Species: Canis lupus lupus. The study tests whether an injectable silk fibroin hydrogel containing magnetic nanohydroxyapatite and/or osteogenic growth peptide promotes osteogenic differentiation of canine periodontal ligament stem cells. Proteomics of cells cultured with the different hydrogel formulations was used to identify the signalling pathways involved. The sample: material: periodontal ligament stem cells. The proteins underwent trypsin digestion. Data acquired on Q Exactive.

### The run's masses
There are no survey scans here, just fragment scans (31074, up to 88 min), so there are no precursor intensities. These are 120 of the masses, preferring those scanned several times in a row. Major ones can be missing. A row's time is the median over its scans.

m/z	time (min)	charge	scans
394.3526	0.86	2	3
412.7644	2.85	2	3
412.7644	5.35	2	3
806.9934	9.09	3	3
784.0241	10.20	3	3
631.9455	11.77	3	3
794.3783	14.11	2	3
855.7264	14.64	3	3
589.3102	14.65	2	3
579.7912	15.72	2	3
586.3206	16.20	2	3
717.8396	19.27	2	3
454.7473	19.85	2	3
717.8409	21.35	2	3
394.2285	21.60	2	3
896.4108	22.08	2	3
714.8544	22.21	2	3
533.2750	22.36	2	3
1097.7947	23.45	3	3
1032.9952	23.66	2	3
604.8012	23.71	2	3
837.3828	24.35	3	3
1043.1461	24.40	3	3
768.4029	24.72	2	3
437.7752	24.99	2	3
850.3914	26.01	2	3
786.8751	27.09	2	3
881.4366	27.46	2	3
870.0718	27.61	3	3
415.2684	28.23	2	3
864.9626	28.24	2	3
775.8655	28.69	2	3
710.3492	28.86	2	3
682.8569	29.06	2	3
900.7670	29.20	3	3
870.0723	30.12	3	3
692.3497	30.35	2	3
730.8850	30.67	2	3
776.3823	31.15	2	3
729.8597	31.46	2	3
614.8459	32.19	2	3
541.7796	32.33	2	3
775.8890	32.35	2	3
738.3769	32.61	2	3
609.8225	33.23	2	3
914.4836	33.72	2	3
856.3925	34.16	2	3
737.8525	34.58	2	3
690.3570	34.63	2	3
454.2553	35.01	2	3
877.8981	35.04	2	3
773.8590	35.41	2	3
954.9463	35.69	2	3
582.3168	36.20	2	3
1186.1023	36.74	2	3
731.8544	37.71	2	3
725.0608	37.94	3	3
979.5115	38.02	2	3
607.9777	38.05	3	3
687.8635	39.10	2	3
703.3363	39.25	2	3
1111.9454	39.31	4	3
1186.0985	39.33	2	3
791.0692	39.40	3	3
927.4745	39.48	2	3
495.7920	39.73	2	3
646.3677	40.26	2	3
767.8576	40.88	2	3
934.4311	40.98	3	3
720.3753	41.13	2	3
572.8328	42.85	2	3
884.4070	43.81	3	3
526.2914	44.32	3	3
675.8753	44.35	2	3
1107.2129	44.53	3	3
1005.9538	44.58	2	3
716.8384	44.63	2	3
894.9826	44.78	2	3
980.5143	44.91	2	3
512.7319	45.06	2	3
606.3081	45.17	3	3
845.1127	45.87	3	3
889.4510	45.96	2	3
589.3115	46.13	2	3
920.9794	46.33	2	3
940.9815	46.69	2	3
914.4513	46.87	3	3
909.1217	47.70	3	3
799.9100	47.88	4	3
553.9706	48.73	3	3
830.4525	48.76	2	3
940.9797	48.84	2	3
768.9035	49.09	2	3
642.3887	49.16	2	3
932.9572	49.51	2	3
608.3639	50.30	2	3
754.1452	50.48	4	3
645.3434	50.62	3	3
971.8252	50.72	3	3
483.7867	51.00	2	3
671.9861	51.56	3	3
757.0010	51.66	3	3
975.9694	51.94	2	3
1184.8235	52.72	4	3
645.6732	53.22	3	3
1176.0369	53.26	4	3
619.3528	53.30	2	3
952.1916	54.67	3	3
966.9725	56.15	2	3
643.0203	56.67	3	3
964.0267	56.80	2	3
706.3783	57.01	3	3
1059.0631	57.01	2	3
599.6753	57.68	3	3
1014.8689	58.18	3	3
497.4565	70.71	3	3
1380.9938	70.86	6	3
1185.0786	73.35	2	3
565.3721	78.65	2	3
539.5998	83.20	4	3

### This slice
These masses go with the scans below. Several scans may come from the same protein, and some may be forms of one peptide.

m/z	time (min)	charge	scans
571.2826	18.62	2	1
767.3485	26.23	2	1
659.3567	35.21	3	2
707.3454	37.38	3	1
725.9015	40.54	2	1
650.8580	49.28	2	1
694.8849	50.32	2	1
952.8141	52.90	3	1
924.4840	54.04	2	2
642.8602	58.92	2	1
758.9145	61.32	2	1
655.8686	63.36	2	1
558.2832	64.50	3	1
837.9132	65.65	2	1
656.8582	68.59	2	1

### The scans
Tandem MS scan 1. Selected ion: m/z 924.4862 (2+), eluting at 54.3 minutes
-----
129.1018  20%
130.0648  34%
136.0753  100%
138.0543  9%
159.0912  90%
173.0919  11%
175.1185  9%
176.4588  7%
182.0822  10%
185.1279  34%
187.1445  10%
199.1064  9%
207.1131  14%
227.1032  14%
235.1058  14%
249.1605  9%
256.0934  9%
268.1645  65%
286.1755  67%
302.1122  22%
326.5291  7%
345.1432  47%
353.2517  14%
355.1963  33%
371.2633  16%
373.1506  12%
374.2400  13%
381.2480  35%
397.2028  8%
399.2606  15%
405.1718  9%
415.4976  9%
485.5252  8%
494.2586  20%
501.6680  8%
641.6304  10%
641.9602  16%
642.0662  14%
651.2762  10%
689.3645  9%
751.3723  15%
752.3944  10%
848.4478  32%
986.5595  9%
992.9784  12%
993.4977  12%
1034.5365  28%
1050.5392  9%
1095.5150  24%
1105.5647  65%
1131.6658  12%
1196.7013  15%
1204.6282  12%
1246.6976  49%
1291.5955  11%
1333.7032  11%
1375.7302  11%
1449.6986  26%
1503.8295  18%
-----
Interpretation: LATLPEKPPAIDWAYY (firm, 99%)
From: ATP synthase peripheral stalk subunit d, mitochondrial (A0A8C0Z6J5)
Annotated peaks: imm Y 136.0753, imm W 159.0912, int. AT 173.0919, y1 182.0822, b2 185.1279, int. PE-28 199.1064, int. AY-28 207.1131, int. PE 227.1032, int. AY 235.1058, b3-18 268.1645, b3 286.1755, int. DW 302.1122, y2 345.1432, int. PEK 355.1963, a4 371.2633, int. DWA 373.1506, b4-18 381.2480, b4 399.2606, int. PPAID 494.2586, y9 1095.5150, b11 1131.6658, b12 1246.6976, y12 1449.6986, b14 1503.8295

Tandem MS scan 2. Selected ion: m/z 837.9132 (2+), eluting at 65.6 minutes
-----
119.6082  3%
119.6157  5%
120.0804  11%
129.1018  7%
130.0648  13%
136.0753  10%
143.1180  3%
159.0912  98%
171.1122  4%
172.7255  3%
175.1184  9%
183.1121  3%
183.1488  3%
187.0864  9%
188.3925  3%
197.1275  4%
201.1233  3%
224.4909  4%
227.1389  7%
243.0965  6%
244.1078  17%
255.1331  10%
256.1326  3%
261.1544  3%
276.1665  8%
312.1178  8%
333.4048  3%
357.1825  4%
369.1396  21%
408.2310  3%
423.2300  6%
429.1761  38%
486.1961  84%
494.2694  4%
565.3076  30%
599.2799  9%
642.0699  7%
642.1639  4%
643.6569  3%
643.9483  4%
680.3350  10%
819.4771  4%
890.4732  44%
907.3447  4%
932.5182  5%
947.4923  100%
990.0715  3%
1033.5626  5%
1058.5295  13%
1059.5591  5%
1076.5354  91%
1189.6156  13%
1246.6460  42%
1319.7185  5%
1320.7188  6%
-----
Interpretation: [+27.9949]-DVWGIEGPIDAAFTR (good, 90%)
From: Homeobox protein SEBOX (VTN, A0A8I3N567)
Annotated peaks: imm F 120.0804, int. GI-28 143.1180, imm W 159.0912, int. GI 171.1122, y1 175.1184, b2 243.0965, int. WG 244.1078, y2 276.1665, y3 423.2300, b3 429.1761, b4 486.1961, y4 494.2694, y5 565.3076, b5 599.2799, y6 680.3350, y8 890.4732, y9 947.4923, y10-18 1058.5295, y10 1076.5354, y11 1189.6156, y12 1246.6460

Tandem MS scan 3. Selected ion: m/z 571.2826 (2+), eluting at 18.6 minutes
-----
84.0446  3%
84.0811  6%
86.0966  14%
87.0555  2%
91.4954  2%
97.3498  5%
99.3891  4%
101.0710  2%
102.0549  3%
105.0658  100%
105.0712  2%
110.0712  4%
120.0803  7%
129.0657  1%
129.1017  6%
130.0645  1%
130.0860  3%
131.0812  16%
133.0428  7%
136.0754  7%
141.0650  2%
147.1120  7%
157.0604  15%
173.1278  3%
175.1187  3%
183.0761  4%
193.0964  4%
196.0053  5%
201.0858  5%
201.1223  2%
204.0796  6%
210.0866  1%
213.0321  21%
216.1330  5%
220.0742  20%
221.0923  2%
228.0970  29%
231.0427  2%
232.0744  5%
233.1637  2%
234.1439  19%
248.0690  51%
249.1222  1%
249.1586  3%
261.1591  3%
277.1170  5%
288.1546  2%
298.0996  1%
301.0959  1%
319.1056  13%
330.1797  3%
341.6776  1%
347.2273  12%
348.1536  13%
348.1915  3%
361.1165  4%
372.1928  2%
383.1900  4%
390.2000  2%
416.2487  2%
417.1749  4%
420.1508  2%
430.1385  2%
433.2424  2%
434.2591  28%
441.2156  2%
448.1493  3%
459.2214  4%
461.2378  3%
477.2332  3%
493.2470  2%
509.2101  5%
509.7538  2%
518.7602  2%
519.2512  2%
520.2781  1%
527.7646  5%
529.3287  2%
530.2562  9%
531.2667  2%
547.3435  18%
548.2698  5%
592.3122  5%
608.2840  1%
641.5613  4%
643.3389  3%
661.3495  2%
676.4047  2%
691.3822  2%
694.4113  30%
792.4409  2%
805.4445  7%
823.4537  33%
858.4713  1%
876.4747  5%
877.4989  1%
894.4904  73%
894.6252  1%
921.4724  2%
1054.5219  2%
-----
Interpretation: SC[+57.0215]AEFLSLSK (tentative, 60%); alternatively SC[+57.0215]AEFLSISK (speculative, 35%)
I/L variants: identical fragment masses.
From: ATP synthase peripheral stalk subunit d, mitochondrial (A0A8C0Z6J5)
Annotated peaks under the best match: imm E-18 84.0446, imm K-17 84.0811, imm L/I 86.0966, imm E 102.0549, imm F 120.0803, y1-18 129.1017, y1-17 130.0860, imm C(cam) 133.0428, y1 147.1120, int. LS-28 173.1278, int. AE-18 183.0761, int. AE 201.0858, int. LS 201.1223, int. C[+57.0215]A-28 204.0796, y2-18 216.1330, a2 220.0742, int. C[+57.0215]A 232.0744, int. FL-28 233.1637, y2 234.1439, b2 248.0690, int. EF-28 249.1222, int. FL 261.1591, int. EF 277.1170, int. SLS 288.1546, b3-18 301.0959, b3 319.1056, int. FLS-18 330.1797, y3 347.2273, int. AEF 348.1536, int. FLS 348.1915, int. C[+57.0215]AE 361.1165, int. EFL-18 372.1928, int. EFL 390.2000, y4-18 416.2487, a4 420.1508, b4-18 430.1385, y4 434.2591, b4 448.1493, int. AEFL 461.2378, int. EFLS 477.2332, y9-18(2+) 518.7602, y9-17(2+) 519.2512, y9(2+) 527.7646, y5-18 529.3287, y5 547.3435, y6-18 676.4047, y6 694.4113, y7-18 805.4445, y7 823.4537, y8-18 876.4747, y8 894.4904, y9 1054.5219

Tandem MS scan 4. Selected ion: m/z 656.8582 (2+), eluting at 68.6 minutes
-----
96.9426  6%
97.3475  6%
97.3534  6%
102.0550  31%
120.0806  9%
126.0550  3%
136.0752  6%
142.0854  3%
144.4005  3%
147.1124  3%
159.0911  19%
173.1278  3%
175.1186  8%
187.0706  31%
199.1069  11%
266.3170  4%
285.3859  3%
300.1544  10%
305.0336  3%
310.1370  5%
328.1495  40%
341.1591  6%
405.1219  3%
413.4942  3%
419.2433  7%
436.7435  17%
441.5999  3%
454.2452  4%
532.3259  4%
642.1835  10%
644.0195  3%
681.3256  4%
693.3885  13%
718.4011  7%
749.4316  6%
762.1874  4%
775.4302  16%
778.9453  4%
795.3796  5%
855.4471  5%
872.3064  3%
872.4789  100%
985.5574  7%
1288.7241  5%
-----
Interpretation: [+27.9949]-LGELPGWILMR (good, 85%); alternatively something else (speculative, 15%)
From: ATP synthase F(0) complex subunit f, mitochondrial (LOC102151856, A0A8C0QNJ3)
Annotated peaks: imm E 102.0550, b1 142.0854, imm W 159.0911, y1 175.1186, int. GE 187.0706, b2 199.1069, a3 300.1544, b3-18 310.1370, b3 328.1495, int. PGW 341.1591, y3 419.2433, y7(2+) 436.7435, int. LPGW 454.2452, y4 532.3259, y5 718.4011, y6 775.4302, y7-17 855.4471, y7 872.4789, y8 985.5574

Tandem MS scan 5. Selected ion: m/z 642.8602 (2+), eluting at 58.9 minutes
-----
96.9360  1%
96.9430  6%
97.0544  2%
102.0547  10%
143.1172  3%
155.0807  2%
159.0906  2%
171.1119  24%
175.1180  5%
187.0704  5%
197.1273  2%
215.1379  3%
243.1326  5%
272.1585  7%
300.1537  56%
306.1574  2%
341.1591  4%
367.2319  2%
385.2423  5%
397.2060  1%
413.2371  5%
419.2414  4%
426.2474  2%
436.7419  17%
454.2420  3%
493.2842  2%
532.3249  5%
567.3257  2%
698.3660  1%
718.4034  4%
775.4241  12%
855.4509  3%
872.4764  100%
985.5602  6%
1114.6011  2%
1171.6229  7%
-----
Against scan 4, this peptide measures about 28.00 Da lighter. Recurring here: that scan's y1, y3, y4, y5, y6, y7, y7(2+) and y8. Moved by the same mass: that scan's b2 to 171.1119, b3 to 300.1537.
Interpretation: LGELPGWILMR (firm, 99%)
From: ATP synthase F(0) complex subunit f, mitochondrial (LOC102151856, A0A8C0QNJ3)
Annotated peaks: imm E 102.0547, a2 143.1172, int. PG 155.0807, imm W 159.0906, b2 171.1119, y1 175.1180, int. GE 187.0704, int. EL-28 215.1379, int. EL 243.1326, a3 272.1585, b3 300.1537, y2 306.1574, int. PGW 341.1591, a4 385.2423, int. GELP 397.2060, b4 413.2371, y3 419.2414, y7(2+) 436.7419, int. LPGW 454.2420, y8(2+) 493.2842, y4 532.3249, int. PGWIL 567.3257, int. PGWILM 698.3660, y5 718.4034, y6 775.4241, y7-17 855.4509, y7 872.4764, y8 985.5602, y9 1114.6011, y10 1171.6229

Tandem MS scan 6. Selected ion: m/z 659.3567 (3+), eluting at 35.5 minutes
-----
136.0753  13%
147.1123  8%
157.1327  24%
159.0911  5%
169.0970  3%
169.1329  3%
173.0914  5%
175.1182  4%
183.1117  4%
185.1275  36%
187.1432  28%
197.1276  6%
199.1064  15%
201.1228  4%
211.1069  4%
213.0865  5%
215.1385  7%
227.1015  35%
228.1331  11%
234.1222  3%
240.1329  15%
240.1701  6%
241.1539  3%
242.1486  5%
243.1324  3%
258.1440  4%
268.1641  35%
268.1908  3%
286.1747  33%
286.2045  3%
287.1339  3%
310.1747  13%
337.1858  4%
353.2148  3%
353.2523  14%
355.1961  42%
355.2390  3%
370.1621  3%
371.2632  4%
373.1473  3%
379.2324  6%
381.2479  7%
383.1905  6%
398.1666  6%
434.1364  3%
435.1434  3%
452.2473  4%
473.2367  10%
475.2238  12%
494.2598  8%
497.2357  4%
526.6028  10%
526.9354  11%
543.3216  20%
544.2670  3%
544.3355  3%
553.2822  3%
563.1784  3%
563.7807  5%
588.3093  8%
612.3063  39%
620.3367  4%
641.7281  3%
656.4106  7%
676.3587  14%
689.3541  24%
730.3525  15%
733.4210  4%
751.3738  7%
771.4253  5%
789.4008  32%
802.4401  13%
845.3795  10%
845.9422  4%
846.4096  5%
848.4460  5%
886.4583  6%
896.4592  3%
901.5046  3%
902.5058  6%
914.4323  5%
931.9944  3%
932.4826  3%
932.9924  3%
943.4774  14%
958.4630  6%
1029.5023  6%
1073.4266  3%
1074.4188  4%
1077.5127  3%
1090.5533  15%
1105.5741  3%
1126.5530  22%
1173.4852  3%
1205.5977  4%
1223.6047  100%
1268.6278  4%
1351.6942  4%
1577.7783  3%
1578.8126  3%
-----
Compared with scan 1, the neutral mass is about 128.09 Da heavier. The peaks in common include scan 1's b2 and b3. Moved by the same mass: that scan's y1 to 310.1747 (y2 here), y2 to 473.2367 (y3 here), y9 to 1223.6047 (y10 here).
Interpretation: LATLPEKPPAIDWAYYK (firm, 99%)
From: ATP synthase peripheral stalk subunit d, mitochondrial (A0A8C0Z6J5)
Annotated peaks: imm Y 136.0753, y1 147.1123, a2 157.1327, imm W 159.0911, int. PA 169.0970, int. AT 173.0914, b2 185.1275, int. TL-28 187.1432, int. TL-18 197.1276, int. PE-28 199.1064, int. TL 215.1385, int. PE 227.1015, int. EK-18 240.1329, int. EK 258.1440, b3-18 268.1641, b3 286.1747, y2 310.1747, int. PEK-18 337.1858, int. PEK 355.1961, int. DWA 373.1473, int. PPAI 379.2324, b4-18 381.2479, int. AYY 398.1666, int. PEKP 452.2473, y3 473.2367, int. PPAID 494.2598, y9(2+) 563.7807, y10(2+) 612.3063, int. PEKPPA 620.3367, y11(2+) 676.3587, y5 730.3525, y13(2+) 789.4008, y6 845.3795, y14(2+) 845.9422, y15(2+) 896.4592, y7 958.4630, y8 1029.5023, y9 1126.5530, y10-18 1205.5977, y10 1223.6047, y11 1351.6942

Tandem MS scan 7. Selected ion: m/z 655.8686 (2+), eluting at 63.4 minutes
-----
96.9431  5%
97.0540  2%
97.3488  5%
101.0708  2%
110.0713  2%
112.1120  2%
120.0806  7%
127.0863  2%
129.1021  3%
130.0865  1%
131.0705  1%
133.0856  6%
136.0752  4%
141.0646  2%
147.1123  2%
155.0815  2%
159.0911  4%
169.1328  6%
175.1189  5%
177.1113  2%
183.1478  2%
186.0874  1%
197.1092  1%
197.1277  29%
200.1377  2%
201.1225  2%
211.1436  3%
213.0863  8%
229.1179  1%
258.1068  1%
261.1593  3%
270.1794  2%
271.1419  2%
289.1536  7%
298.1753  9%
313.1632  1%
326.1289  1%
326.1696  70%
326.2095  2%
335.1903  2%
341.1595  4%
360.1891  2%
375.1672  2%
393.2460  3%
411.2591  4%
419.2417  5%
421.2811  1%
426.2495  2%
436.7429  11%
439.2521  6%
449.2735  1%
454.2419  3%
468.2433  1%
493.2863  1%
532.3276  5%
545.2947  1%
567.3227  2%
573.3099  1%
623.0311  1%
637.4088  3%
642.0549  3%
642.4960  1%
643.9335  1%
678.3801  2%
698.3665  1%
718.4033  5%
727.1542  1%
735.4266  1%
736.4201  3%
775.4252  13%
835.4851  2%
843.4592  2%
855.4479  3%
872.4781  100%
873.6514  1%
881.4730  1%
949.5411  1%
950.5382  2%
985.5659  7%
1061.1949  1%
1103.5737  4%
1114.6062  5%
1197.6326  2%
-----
Relative to scan 5, the neutral mass is about 26.02 Da heavier. Shared peaks include that scan's y4, y5, y6, y7, y7(2+), y8, y8(2+) and y9. Shifted by that mass: that scan's b2 to 197.1277, b3 to 326.1696, b4 to 439.2521.
Interpretation: [+26.0157]-LGELPGWILMR (fair, 80%); alternatively something else (speculative, 20%)
From: ATP synthase F(0) complex subunit f, mitochondrial (LOC102151856, A0A8C0QNJ3), if the peptide is right
Annotated peaks: a1 112.1120, int. PG-28 127.0863, int. PG 155.0815, imm W 159.0911, a2 169.1328, y1 175.1189, int. LP-28 183.1478, b2 197.1277, int. LP 211.1436, a3 298.1753, b3 326.1696, int. PGW 341.1595, a4 411.2591, y3 419.2417, y7(2+) 436.7429, b4 439.2521, int. LPGW 454.2419, y8(2+) 493.2863, y4 532.3276, int. PGWIL 567.3227, int. PGWILM 698.3665, y5 718.4033, y6 775.4252, y7-17 855.4479, y7 872.4781, y8 985.5659, y9 1114.6062

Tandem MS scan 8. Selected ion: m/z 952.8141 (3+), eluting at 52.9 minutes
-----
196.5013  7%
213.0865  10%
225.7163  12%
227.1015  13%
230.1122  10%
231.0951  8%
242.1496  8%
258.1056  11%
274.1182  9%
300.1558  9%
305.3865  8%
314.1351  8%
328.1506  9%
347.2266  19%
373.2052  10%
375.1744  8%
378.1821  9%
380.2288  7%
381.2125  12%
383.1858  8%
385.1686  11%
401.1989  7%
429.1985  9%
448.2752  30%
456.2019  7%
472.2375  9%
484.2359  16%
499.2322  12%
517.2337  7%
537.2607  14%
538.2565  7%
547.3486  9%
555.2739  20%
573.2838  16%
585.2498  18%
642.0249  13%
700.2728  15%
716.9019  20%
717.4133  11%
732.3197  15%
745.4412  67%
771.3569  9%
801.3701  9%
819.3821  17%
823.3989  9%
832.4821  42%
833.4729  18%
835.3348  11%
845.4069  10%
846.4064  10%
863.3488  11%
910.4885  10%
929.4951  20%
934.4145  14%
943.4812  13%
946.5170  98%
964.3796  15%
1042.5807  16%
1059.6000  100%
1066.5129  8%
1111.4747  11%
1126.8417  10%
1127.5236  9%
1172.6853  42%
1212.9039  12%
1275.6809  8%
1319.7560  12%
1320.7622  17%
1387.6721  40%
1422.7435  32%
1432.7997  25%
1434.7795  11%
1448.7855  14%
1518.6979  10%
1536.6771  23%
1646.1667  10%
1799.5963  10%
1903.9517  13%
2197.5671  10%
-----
Interpretation: no reliable match

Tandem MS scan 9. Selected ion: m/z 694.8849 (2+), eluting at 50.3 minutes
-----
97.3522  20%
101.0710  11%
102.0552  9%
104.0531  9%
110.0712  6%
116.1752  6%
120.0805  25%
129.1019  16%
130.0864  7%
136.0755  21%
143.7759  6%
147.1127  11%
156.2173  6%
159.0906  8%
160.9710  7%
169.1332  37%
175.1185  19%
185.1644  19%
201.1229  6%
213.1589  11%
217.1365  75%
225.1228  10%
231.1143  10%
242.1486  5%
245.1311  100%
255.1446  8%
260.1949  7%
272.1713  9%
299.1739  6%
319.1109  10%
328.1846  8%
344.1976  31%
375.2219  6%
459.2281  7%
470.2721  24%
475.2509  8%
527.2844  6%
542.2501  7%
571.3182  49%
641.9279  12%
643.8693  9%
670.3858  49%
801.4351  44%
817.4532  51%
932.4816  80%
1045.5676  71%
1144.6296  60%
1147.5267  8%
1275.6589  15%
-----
Interpretation: IMVLDFVTPTPR (firm, 99%)
From: Thioredoxin reductase 1, cytoplasmic (TXNRD1, A0A8C0S6H7)
Annotated peaks: imm M 104.0531, imm F 120.0805, y1 175.1185, int. VL-28 185.1644, int. VT 201.1229, int. VL 213.1589, a2 217.1365, int. MV 231.1143, b2 245.1311, y2-17 255.1446, y2 272.1713, int. VLD 328.1846, b3 344.1976, int. MVLD 459.2281, y4 470.2721, int. VLDF 475.2509, y5 571.3182, y6 670.3858, y7 817.4532, y8 932.4816, y9 1045.5676, y10 1144.6296

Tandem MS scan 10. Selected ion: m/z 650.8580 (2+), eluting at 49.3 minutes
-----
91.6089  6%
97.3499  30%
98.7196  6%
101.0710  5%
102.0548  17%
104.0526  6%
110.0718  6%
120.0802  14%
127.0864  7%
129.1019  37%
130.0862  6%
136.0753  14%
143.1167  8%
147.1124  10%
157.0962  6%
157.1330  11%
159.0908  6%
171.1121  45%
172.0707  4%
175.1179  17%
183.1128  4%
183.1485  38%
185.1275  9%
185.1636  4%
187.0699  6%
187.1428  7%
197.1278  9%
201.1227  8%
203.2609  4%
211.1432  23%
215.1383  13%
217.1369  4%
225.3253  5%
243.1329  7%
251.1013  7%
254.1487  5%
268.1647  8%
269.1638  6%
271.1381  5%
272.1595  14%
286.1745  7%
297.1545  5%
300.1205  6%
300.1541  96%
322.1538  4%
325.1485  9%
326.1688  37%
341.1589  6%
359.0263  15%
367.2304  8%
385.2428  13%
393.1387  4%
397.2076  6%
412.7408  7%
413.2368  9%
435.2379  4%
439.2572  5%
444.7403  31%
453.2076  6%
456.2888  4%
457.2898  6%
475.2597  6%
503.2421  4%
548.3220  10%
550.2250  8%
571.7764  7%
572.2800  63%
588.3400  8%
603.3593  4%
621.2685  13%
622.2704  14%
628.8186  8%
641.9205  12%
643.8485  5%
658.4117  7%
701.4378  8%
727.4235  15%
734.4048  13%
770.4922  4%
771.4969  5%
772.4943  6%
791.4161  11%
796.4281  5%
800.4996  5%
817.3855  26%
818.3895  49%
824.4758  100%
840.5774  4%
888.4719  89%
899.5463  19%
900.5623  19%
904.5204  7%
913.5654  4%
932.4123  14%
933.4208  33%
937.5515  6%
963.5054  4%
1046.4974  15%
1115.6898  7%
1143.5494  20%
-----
Against scan 5, this peptide measures about 16.00 Da heavier. Recurring here: that scan's b2, b3, b4 and y1. Moved by the same mass: scan 5's y2 to 322.1538, y3 to 435.2379, y4 to 548.3220, y5 to 734.4048, y6 to 791.4161.
Interpretation: LGELPGWILM[+15.9949]R (firm, 99%)
From: ATP synthase F(0) complex subunit f, mitochondrial (LOC102151856, A0A8C0QNJ3)
Annotated peaks: imm E 102.0548, imm M 104.0526, a2 143.1167, imm W 159.0908, b2 171.1121, y1 175.1179, int. LPG 268.1647, a3 272.1595, b3 300.1541, y2 322.1538, int. PGW 341.1589, a4 385.2428, int. GELP 397.2076, y7-64(2+) 412.7408, b4 413.2368, y3 435.2379, y7(2+) 444.7403, y4 548.3220, y6-64 727.4235, y5 734.4048, y6 791.4161, y7-64 824.4758, y7 888.4719, y8-64 937.5515

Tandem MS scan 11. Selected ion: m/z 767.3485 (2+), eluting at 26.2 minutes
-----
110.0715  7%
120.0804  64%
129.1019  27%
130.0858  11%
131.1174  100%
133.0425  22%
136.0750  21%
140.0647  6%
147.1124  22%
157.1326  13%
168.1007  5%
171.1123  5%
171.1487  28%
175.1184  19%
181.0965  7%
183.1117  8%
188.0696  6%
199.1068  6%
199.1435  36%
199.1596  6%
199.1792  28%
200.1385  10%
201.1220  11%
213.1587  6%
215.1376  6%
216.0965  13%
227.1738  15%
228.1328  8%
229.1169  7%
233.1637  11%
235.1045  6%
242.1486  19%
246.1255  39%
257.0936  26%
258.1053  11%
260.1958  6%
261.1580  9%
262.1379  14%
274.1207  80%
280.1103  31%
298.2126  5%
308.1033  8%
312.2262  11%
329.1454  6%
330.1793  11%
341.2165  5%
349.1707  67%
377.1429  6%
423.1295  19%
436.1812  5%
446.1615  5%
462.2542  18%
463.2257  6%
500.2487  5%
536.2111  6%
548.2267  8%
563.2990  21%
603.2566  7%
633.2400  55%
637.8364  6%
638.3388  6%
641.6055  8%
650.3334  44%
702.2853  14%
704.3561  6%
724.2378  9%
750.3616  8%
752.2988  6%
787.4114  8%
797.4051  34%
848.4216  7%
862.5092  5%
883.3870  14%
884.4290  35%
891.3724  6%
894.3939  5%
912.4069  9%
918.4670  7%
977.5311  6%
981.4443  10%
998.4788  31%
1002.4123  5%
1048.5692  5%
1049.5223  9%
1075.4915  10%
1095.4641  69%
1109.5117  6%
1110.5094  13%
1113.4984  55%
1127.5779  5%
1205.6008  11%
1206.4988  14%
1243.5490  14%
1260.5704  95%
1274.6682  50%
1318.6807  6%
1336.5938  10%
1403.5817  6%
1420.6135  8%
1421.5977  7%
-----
Interpretation: LC[+57.0215]FDNSFSTISDK (firm, 99%)
From: Transmembrane p24 trafficking protein 1 (TMED1, A0A8I3S3E1)
Annotated peaks: imm F 120.0804, y1-18 129.1019, y1-17 130.0858, imm C(cam) 133.0425, y1 147.1124, int. IS-18 183.1117, int. IS 201.1220, int. TI 215.1376, int. SF 235.1045, a2 246.1255, y2 262.1379, b2 274.1207, int. C[+57.0215]F-28 280.1103, int. C[+57.0215]F 308.1033, y3 349.1707, int. FDN 377.1429, int. C[+57.0215]FD 423.1295, int. NSFS 436.1812, y4 462.2542, b4 536.2111, y5 563.2990, b5-17 633.2400, y6 650.3334, y12-17(2+) 702.2853, y7 797.4051, y8 884.4290, y9-17 981.4443, y9 998.4788, y10 1113.4984, y11-17 1243.5490, y11 1260.5704, y12-17 1403.5817, y12 1420.6135

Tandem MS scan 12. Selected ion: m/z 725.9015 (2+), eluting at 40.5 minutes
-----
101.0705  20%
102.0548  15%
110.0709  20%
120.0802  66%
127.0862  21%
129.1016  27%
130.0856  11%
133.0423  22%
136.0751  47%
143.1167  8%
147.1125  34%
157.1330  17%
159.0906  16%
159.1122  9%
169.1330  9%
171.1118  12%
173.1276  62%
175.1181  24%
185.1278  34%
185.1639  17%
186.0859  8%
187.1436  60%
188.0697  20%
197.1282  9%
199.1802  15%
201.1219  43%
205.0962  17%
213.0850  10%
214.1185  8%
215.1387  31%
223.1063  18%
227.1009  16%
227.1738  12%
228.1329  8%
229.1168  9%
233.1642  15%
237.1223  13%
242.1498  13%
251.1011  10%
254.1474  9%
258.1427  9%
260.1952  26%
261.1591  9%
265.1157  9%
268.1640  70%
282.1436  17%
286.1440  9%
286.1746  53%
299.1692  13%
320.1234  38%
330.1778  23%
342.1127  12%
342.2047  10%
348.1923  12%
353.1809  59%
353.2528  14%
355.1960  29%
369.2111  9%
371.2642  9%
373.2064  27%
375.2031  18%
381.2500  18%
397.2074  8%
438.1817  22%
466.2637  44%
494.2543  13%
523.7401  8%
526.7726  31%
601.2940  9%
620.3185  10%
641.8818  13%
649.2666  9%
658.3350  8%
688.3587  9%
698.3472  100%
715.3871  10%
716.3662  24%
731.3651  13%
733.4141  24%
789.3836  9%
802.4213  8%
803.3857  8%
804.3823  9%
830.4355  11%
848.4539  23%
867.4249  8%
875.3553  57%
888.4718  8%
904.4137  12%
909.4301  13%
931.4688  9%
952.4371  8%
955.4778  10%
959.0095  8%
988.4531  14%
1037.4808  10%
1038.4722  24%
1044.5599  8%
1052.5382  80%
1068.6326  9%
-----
Relative to scan 1, the neutral mass is about 397.17 Da lighter. Recurring here: that scan's b2 and b3. Shifted by that mass: scan 1's y9 to 698.3472 (y6 here), y12 to 1052.5382 (y9 here).
Interpretation: LATLPEKPPAIDW (firm, 99%)
From: ATP synthase peripheral stalk subunit d, mitochondrial (A0A8C0Z6J5)
Annotated peaks: imm E 102.0548, a2 157.1330, imm W 159.0906, b2 185.1278, y1 205.0962, b3-18 268.1640, b3 286.1746, y2 320.1234, int. PEK 355.1960, b4-18 381.2500, int. PAID 397.2074, y9(2+) 526.7726, y5 601.2940, y6 698.3472, y8 955.4778, y9 1052.5382

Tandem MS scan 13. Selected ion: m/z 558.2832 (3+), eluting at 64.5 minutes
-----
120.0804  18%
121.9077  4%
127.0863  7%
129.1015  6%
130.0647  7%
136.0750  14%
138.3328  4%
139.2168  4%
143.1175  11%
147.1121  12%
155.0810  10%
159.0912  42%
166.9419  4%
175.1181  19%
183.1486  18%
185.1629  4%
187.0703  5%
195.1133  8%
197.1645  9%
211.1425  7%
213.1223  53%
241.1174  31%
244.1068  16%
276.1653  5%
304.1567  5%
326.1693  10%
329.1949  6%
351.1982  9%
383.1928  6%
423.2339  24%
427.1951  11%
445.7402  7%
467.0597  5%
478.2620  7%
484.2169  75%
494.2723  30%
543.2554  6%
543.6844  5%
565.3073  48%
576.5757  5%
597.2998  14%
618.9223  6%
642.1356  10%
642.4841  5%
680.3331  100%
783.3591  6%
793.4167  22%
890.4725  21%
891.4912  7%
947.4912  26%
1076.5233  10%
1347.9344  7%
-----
Against scan 2, the neutral mass is about 1.98 Da lighter. The peaks in common include that scan's y2, y3, y4, y5, y6, y8, y9 and y10. Shifted by that mass: that scan's b2 to 241.1174, b3 to 427.1951, b4 to 484.2169, b5 to 597.2998.
Interpretation: [+26.0157]-DVWGIEGPIDAAFTR (good, 90%)
From: Homeobox protein SEBOX (VTN, A0A8I3N567)
Annotated peaks: imm F 120.0804, int. GP-28 127.0863, int. GP 155.0810, imm W 159.0912, y1 175.1181, int. PI-28 183.1486, int. EG 187.0703, int. PI 211.1425, a2 213.1223, b2 241.1174, int. WG 244.1068, y2 276.1653, int. PID 326.1693, int. GPID 383.1928, y3 423.2339, b3 427.1951, y8(2+) 445.7402, b4 484.2169, y4 494.2723, y5 565.3073, b5 597.2998, y6 680.3331, b7 783.3591, y7 793.4167, y8 890.4725, y9 947.4912, y10 1076.5233

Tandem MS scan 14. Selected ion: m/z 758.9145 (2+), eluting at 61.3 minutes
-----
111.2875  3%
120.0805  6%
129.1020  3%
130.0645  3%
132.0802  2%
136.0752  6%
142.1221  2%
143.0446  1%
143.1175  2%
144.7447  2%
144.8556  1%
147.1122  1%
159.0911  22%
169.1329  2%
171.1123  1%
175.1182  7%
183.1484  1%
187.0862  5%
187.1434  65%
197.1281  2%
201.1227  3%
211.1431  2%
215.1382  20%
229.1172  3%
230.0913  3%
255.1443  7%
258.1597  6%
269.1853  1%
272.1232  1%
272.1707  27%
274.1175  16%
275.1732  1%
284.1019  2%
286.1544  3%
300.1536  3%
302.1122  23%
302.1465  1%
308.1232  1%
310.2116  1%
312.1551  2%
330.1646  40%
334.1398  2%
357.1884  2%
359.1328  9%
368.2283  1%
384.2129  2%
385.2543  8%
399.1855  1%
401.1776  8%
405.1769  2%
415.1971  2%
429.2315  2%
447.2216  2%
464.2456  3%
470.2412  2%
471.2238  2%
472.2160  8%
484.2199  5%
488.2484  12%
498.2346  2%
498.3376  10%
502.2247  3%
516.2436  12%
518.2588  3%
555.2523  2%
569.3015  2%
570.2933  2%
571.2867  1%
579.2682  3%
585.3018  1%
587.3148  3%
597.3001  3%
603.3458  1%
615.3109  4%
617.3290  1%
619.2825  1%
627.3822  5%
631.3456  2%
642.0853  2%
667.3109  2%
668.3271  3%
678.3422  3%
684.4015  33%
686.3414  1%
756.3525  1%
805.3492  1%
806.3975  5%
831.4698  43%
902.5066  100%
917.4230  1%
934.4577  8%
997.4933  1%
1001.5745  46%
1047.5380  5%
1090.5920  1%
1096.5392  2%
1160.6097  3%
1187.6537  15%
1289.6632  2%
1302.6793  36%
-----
Interpretation: TIDWVAFGEIIPR (firm, 99%)
From: ATP synthase peripheral stalk subunit d, mitochondrial (A0A8C0Z6J5)
Annotated peaks: imm F 120.0805, int. VA-28 143.1175, imm W 159.0911, int. VA 171.1123, y1 175.1182, int. IP-28 183.1484, a2 187.1434, b2-18 197.1281, int. ID-28 201.1227, int. IP 211.1431, b2 215.1382, int. ID 229.1172, y2-17 255.1443, int. WV-28 258.1597, y2 272.1707, int. DW-28 274.1175, int. WV 286.1544, int. GEI 300.1536, int. DW 302.1122, b3-18 312.1551, b3 330.1646, int. FGE 334.1398, int. WVA 357.1884, y3-17 368.2283, y3 385.2543, int. DWV 401.1776, int. AFGE 405.1769, int. IDW 415.1971, int. FGEI 447.2216, int. DWVA 472.2160, a4 488.2484, b4-18 498.2346, y4 498.3376, b4 516.2436, a5 587.3148, b5-18 597.3001, b5 615.3109, y5 627.3822, y6 684.4015, b6 686.3414, y7 831.4698, y8 902.5066, y9 1001.5745, y10 1187.6537, y11 1302.6793

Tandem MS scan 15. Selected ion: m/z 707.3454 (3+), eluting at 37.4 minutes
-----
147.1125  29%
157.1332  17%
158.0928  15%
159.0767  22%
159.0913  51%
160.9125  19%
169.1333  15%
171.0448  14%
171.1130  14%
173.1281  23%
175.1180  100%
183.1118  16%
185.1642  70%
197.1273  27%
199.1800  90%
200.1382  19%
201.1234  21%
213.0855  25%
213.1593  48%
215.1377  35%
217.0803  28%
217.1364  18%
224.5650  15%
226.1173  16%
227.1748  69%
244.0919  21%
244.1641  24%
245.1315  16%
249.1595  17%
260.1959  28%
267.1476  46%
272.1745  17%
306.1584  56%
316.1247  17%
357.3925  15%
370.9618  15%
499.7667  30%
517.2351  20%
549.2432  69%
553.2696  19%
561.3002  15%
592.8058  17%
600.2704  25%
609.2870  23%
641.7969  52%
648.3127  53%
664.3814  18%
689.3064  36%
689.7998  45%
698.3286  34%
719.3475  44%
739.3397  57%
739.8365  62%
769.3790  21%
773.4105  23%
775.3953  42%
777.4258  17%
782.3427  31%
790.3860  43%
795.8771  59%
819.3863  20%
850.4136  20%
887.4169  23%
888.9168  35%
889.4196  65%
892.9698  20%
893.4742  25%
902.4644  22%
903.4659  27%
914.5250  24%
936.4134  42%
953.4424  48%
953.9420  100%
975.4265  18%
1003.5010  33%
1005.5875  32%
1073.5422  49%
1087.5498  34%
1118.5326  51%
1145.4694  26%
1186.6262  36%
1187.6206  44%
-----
Interpretation: IETDHWPGPPSLAAVGADMR (fair, 70%); alternatively ITEDHWPGPPSLAAVGADMR (speculative, 25%)
These differ by one swap of neighbours.
From: Actin binding LIM protein 1 (ABLIM1, A0A8C0TPP1), if the peptide is right
Annotated peaks under the best match: y1-17 158.0928, imm W 159.0913, y1 175.1180, a2 215.1377, int. GAD 244.0919, y2 306.1584, b9(2+) 517.2351, y5 549.2432, y12(2+) 592.8058, b11-18(2+) 600.2704, b11(2+) 609.2870, y6 648.3127, y7 719.3475, b6 782.3427, y8 790.3860, b17(2+) 850.4136, y17(2+) 888.9168, y17(2+)+i 889.4196, y9 903.4659, b8 936.4134, y11 1087.5498

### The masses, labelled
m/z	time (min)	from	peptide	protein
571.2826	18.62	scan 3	SC[+57.0215]AEFLSLSK (I or L uncertain)	ATP synthase peripheral stalk subunit d, mitochondrial (A0A8C0Z6J5)
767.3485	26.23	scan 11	LC[+57.0215]FDNSFSTISDK	TMED1
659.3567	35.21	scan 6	LATLPEKPPAIDWAYYK	ATP synthase peripheral stalk subunit d, mitochondrial (A0A8C0Z6J5)
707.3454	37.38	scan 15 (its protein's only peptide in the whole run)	IETDHWPGPPSLAAVGADMR (uncertain)	ABLIM1, if the peptide is right (rests on one peptide)
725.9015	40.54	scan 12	LATLPEKPPAIDW	ATP synthase peripheral stalk subunit d, mitochondrial (A0A8C0Z6J5)
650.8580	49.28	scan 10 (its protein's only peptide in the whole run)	LGELPGWILM[+15.9949]R	ATP synthase F(0) complex subunit f, mitochondrial (A0A8C0QNJ3) (rests on one peptide)
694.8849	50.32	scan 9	IMVLDFVTPTPR	TXNRD1
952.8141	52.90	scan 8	not assigned	-
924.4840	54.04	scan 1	LATLPEKPPAIDWAYY	ATP synthase peripheral stalk subunit d, mitochondrial (A0A8C0Z6J5)
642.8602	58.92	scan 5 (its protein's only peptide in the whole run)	LGELPGWILMR	ATP synthase F(0) complex subunit f, mitochondrial (A0A8C0QNJ3) (rests on one peptide)
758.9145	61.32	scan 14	TIDWVAFGEIIPR	ATP synthase peripheral stalk subunit d, mitochondrial (A0A8C0Z6J5)
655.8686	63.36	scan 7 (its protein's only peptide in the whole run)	[+26.0157]-LGELPGWILMR (uncertain)	ATP synthase F(0) complex subunit f, mitochondrial (A0A8C0QNJ3), if the peptide is right (rests on one peptide)
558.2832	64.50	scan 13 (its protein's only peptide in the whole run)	[+26.0157]-DVWGIEGPIDAAFTR	VTN (rests on one peptide)
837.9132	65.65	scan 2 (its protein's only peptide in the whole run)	[+27.9949]-DVWGIEGPIDAAFTR	VTN (rests on one peptide)
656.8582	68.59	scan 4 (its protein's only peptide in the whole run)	[+27.9949]-LGELPGWILMR	ATP synthase F(0) complex subunit f, mitochondrial (A0A8C0QNJ3) (rests on one peptide)

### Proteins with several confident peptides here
- Scans 1, 3, 6, 12 and 14: 5 peptides of ATP synthase peripheral stalk subunit d, mitochondrial (A0A8C0Z6J5). These scans cover residues 10-22, 42-58 and 100-109 of its 161 residues.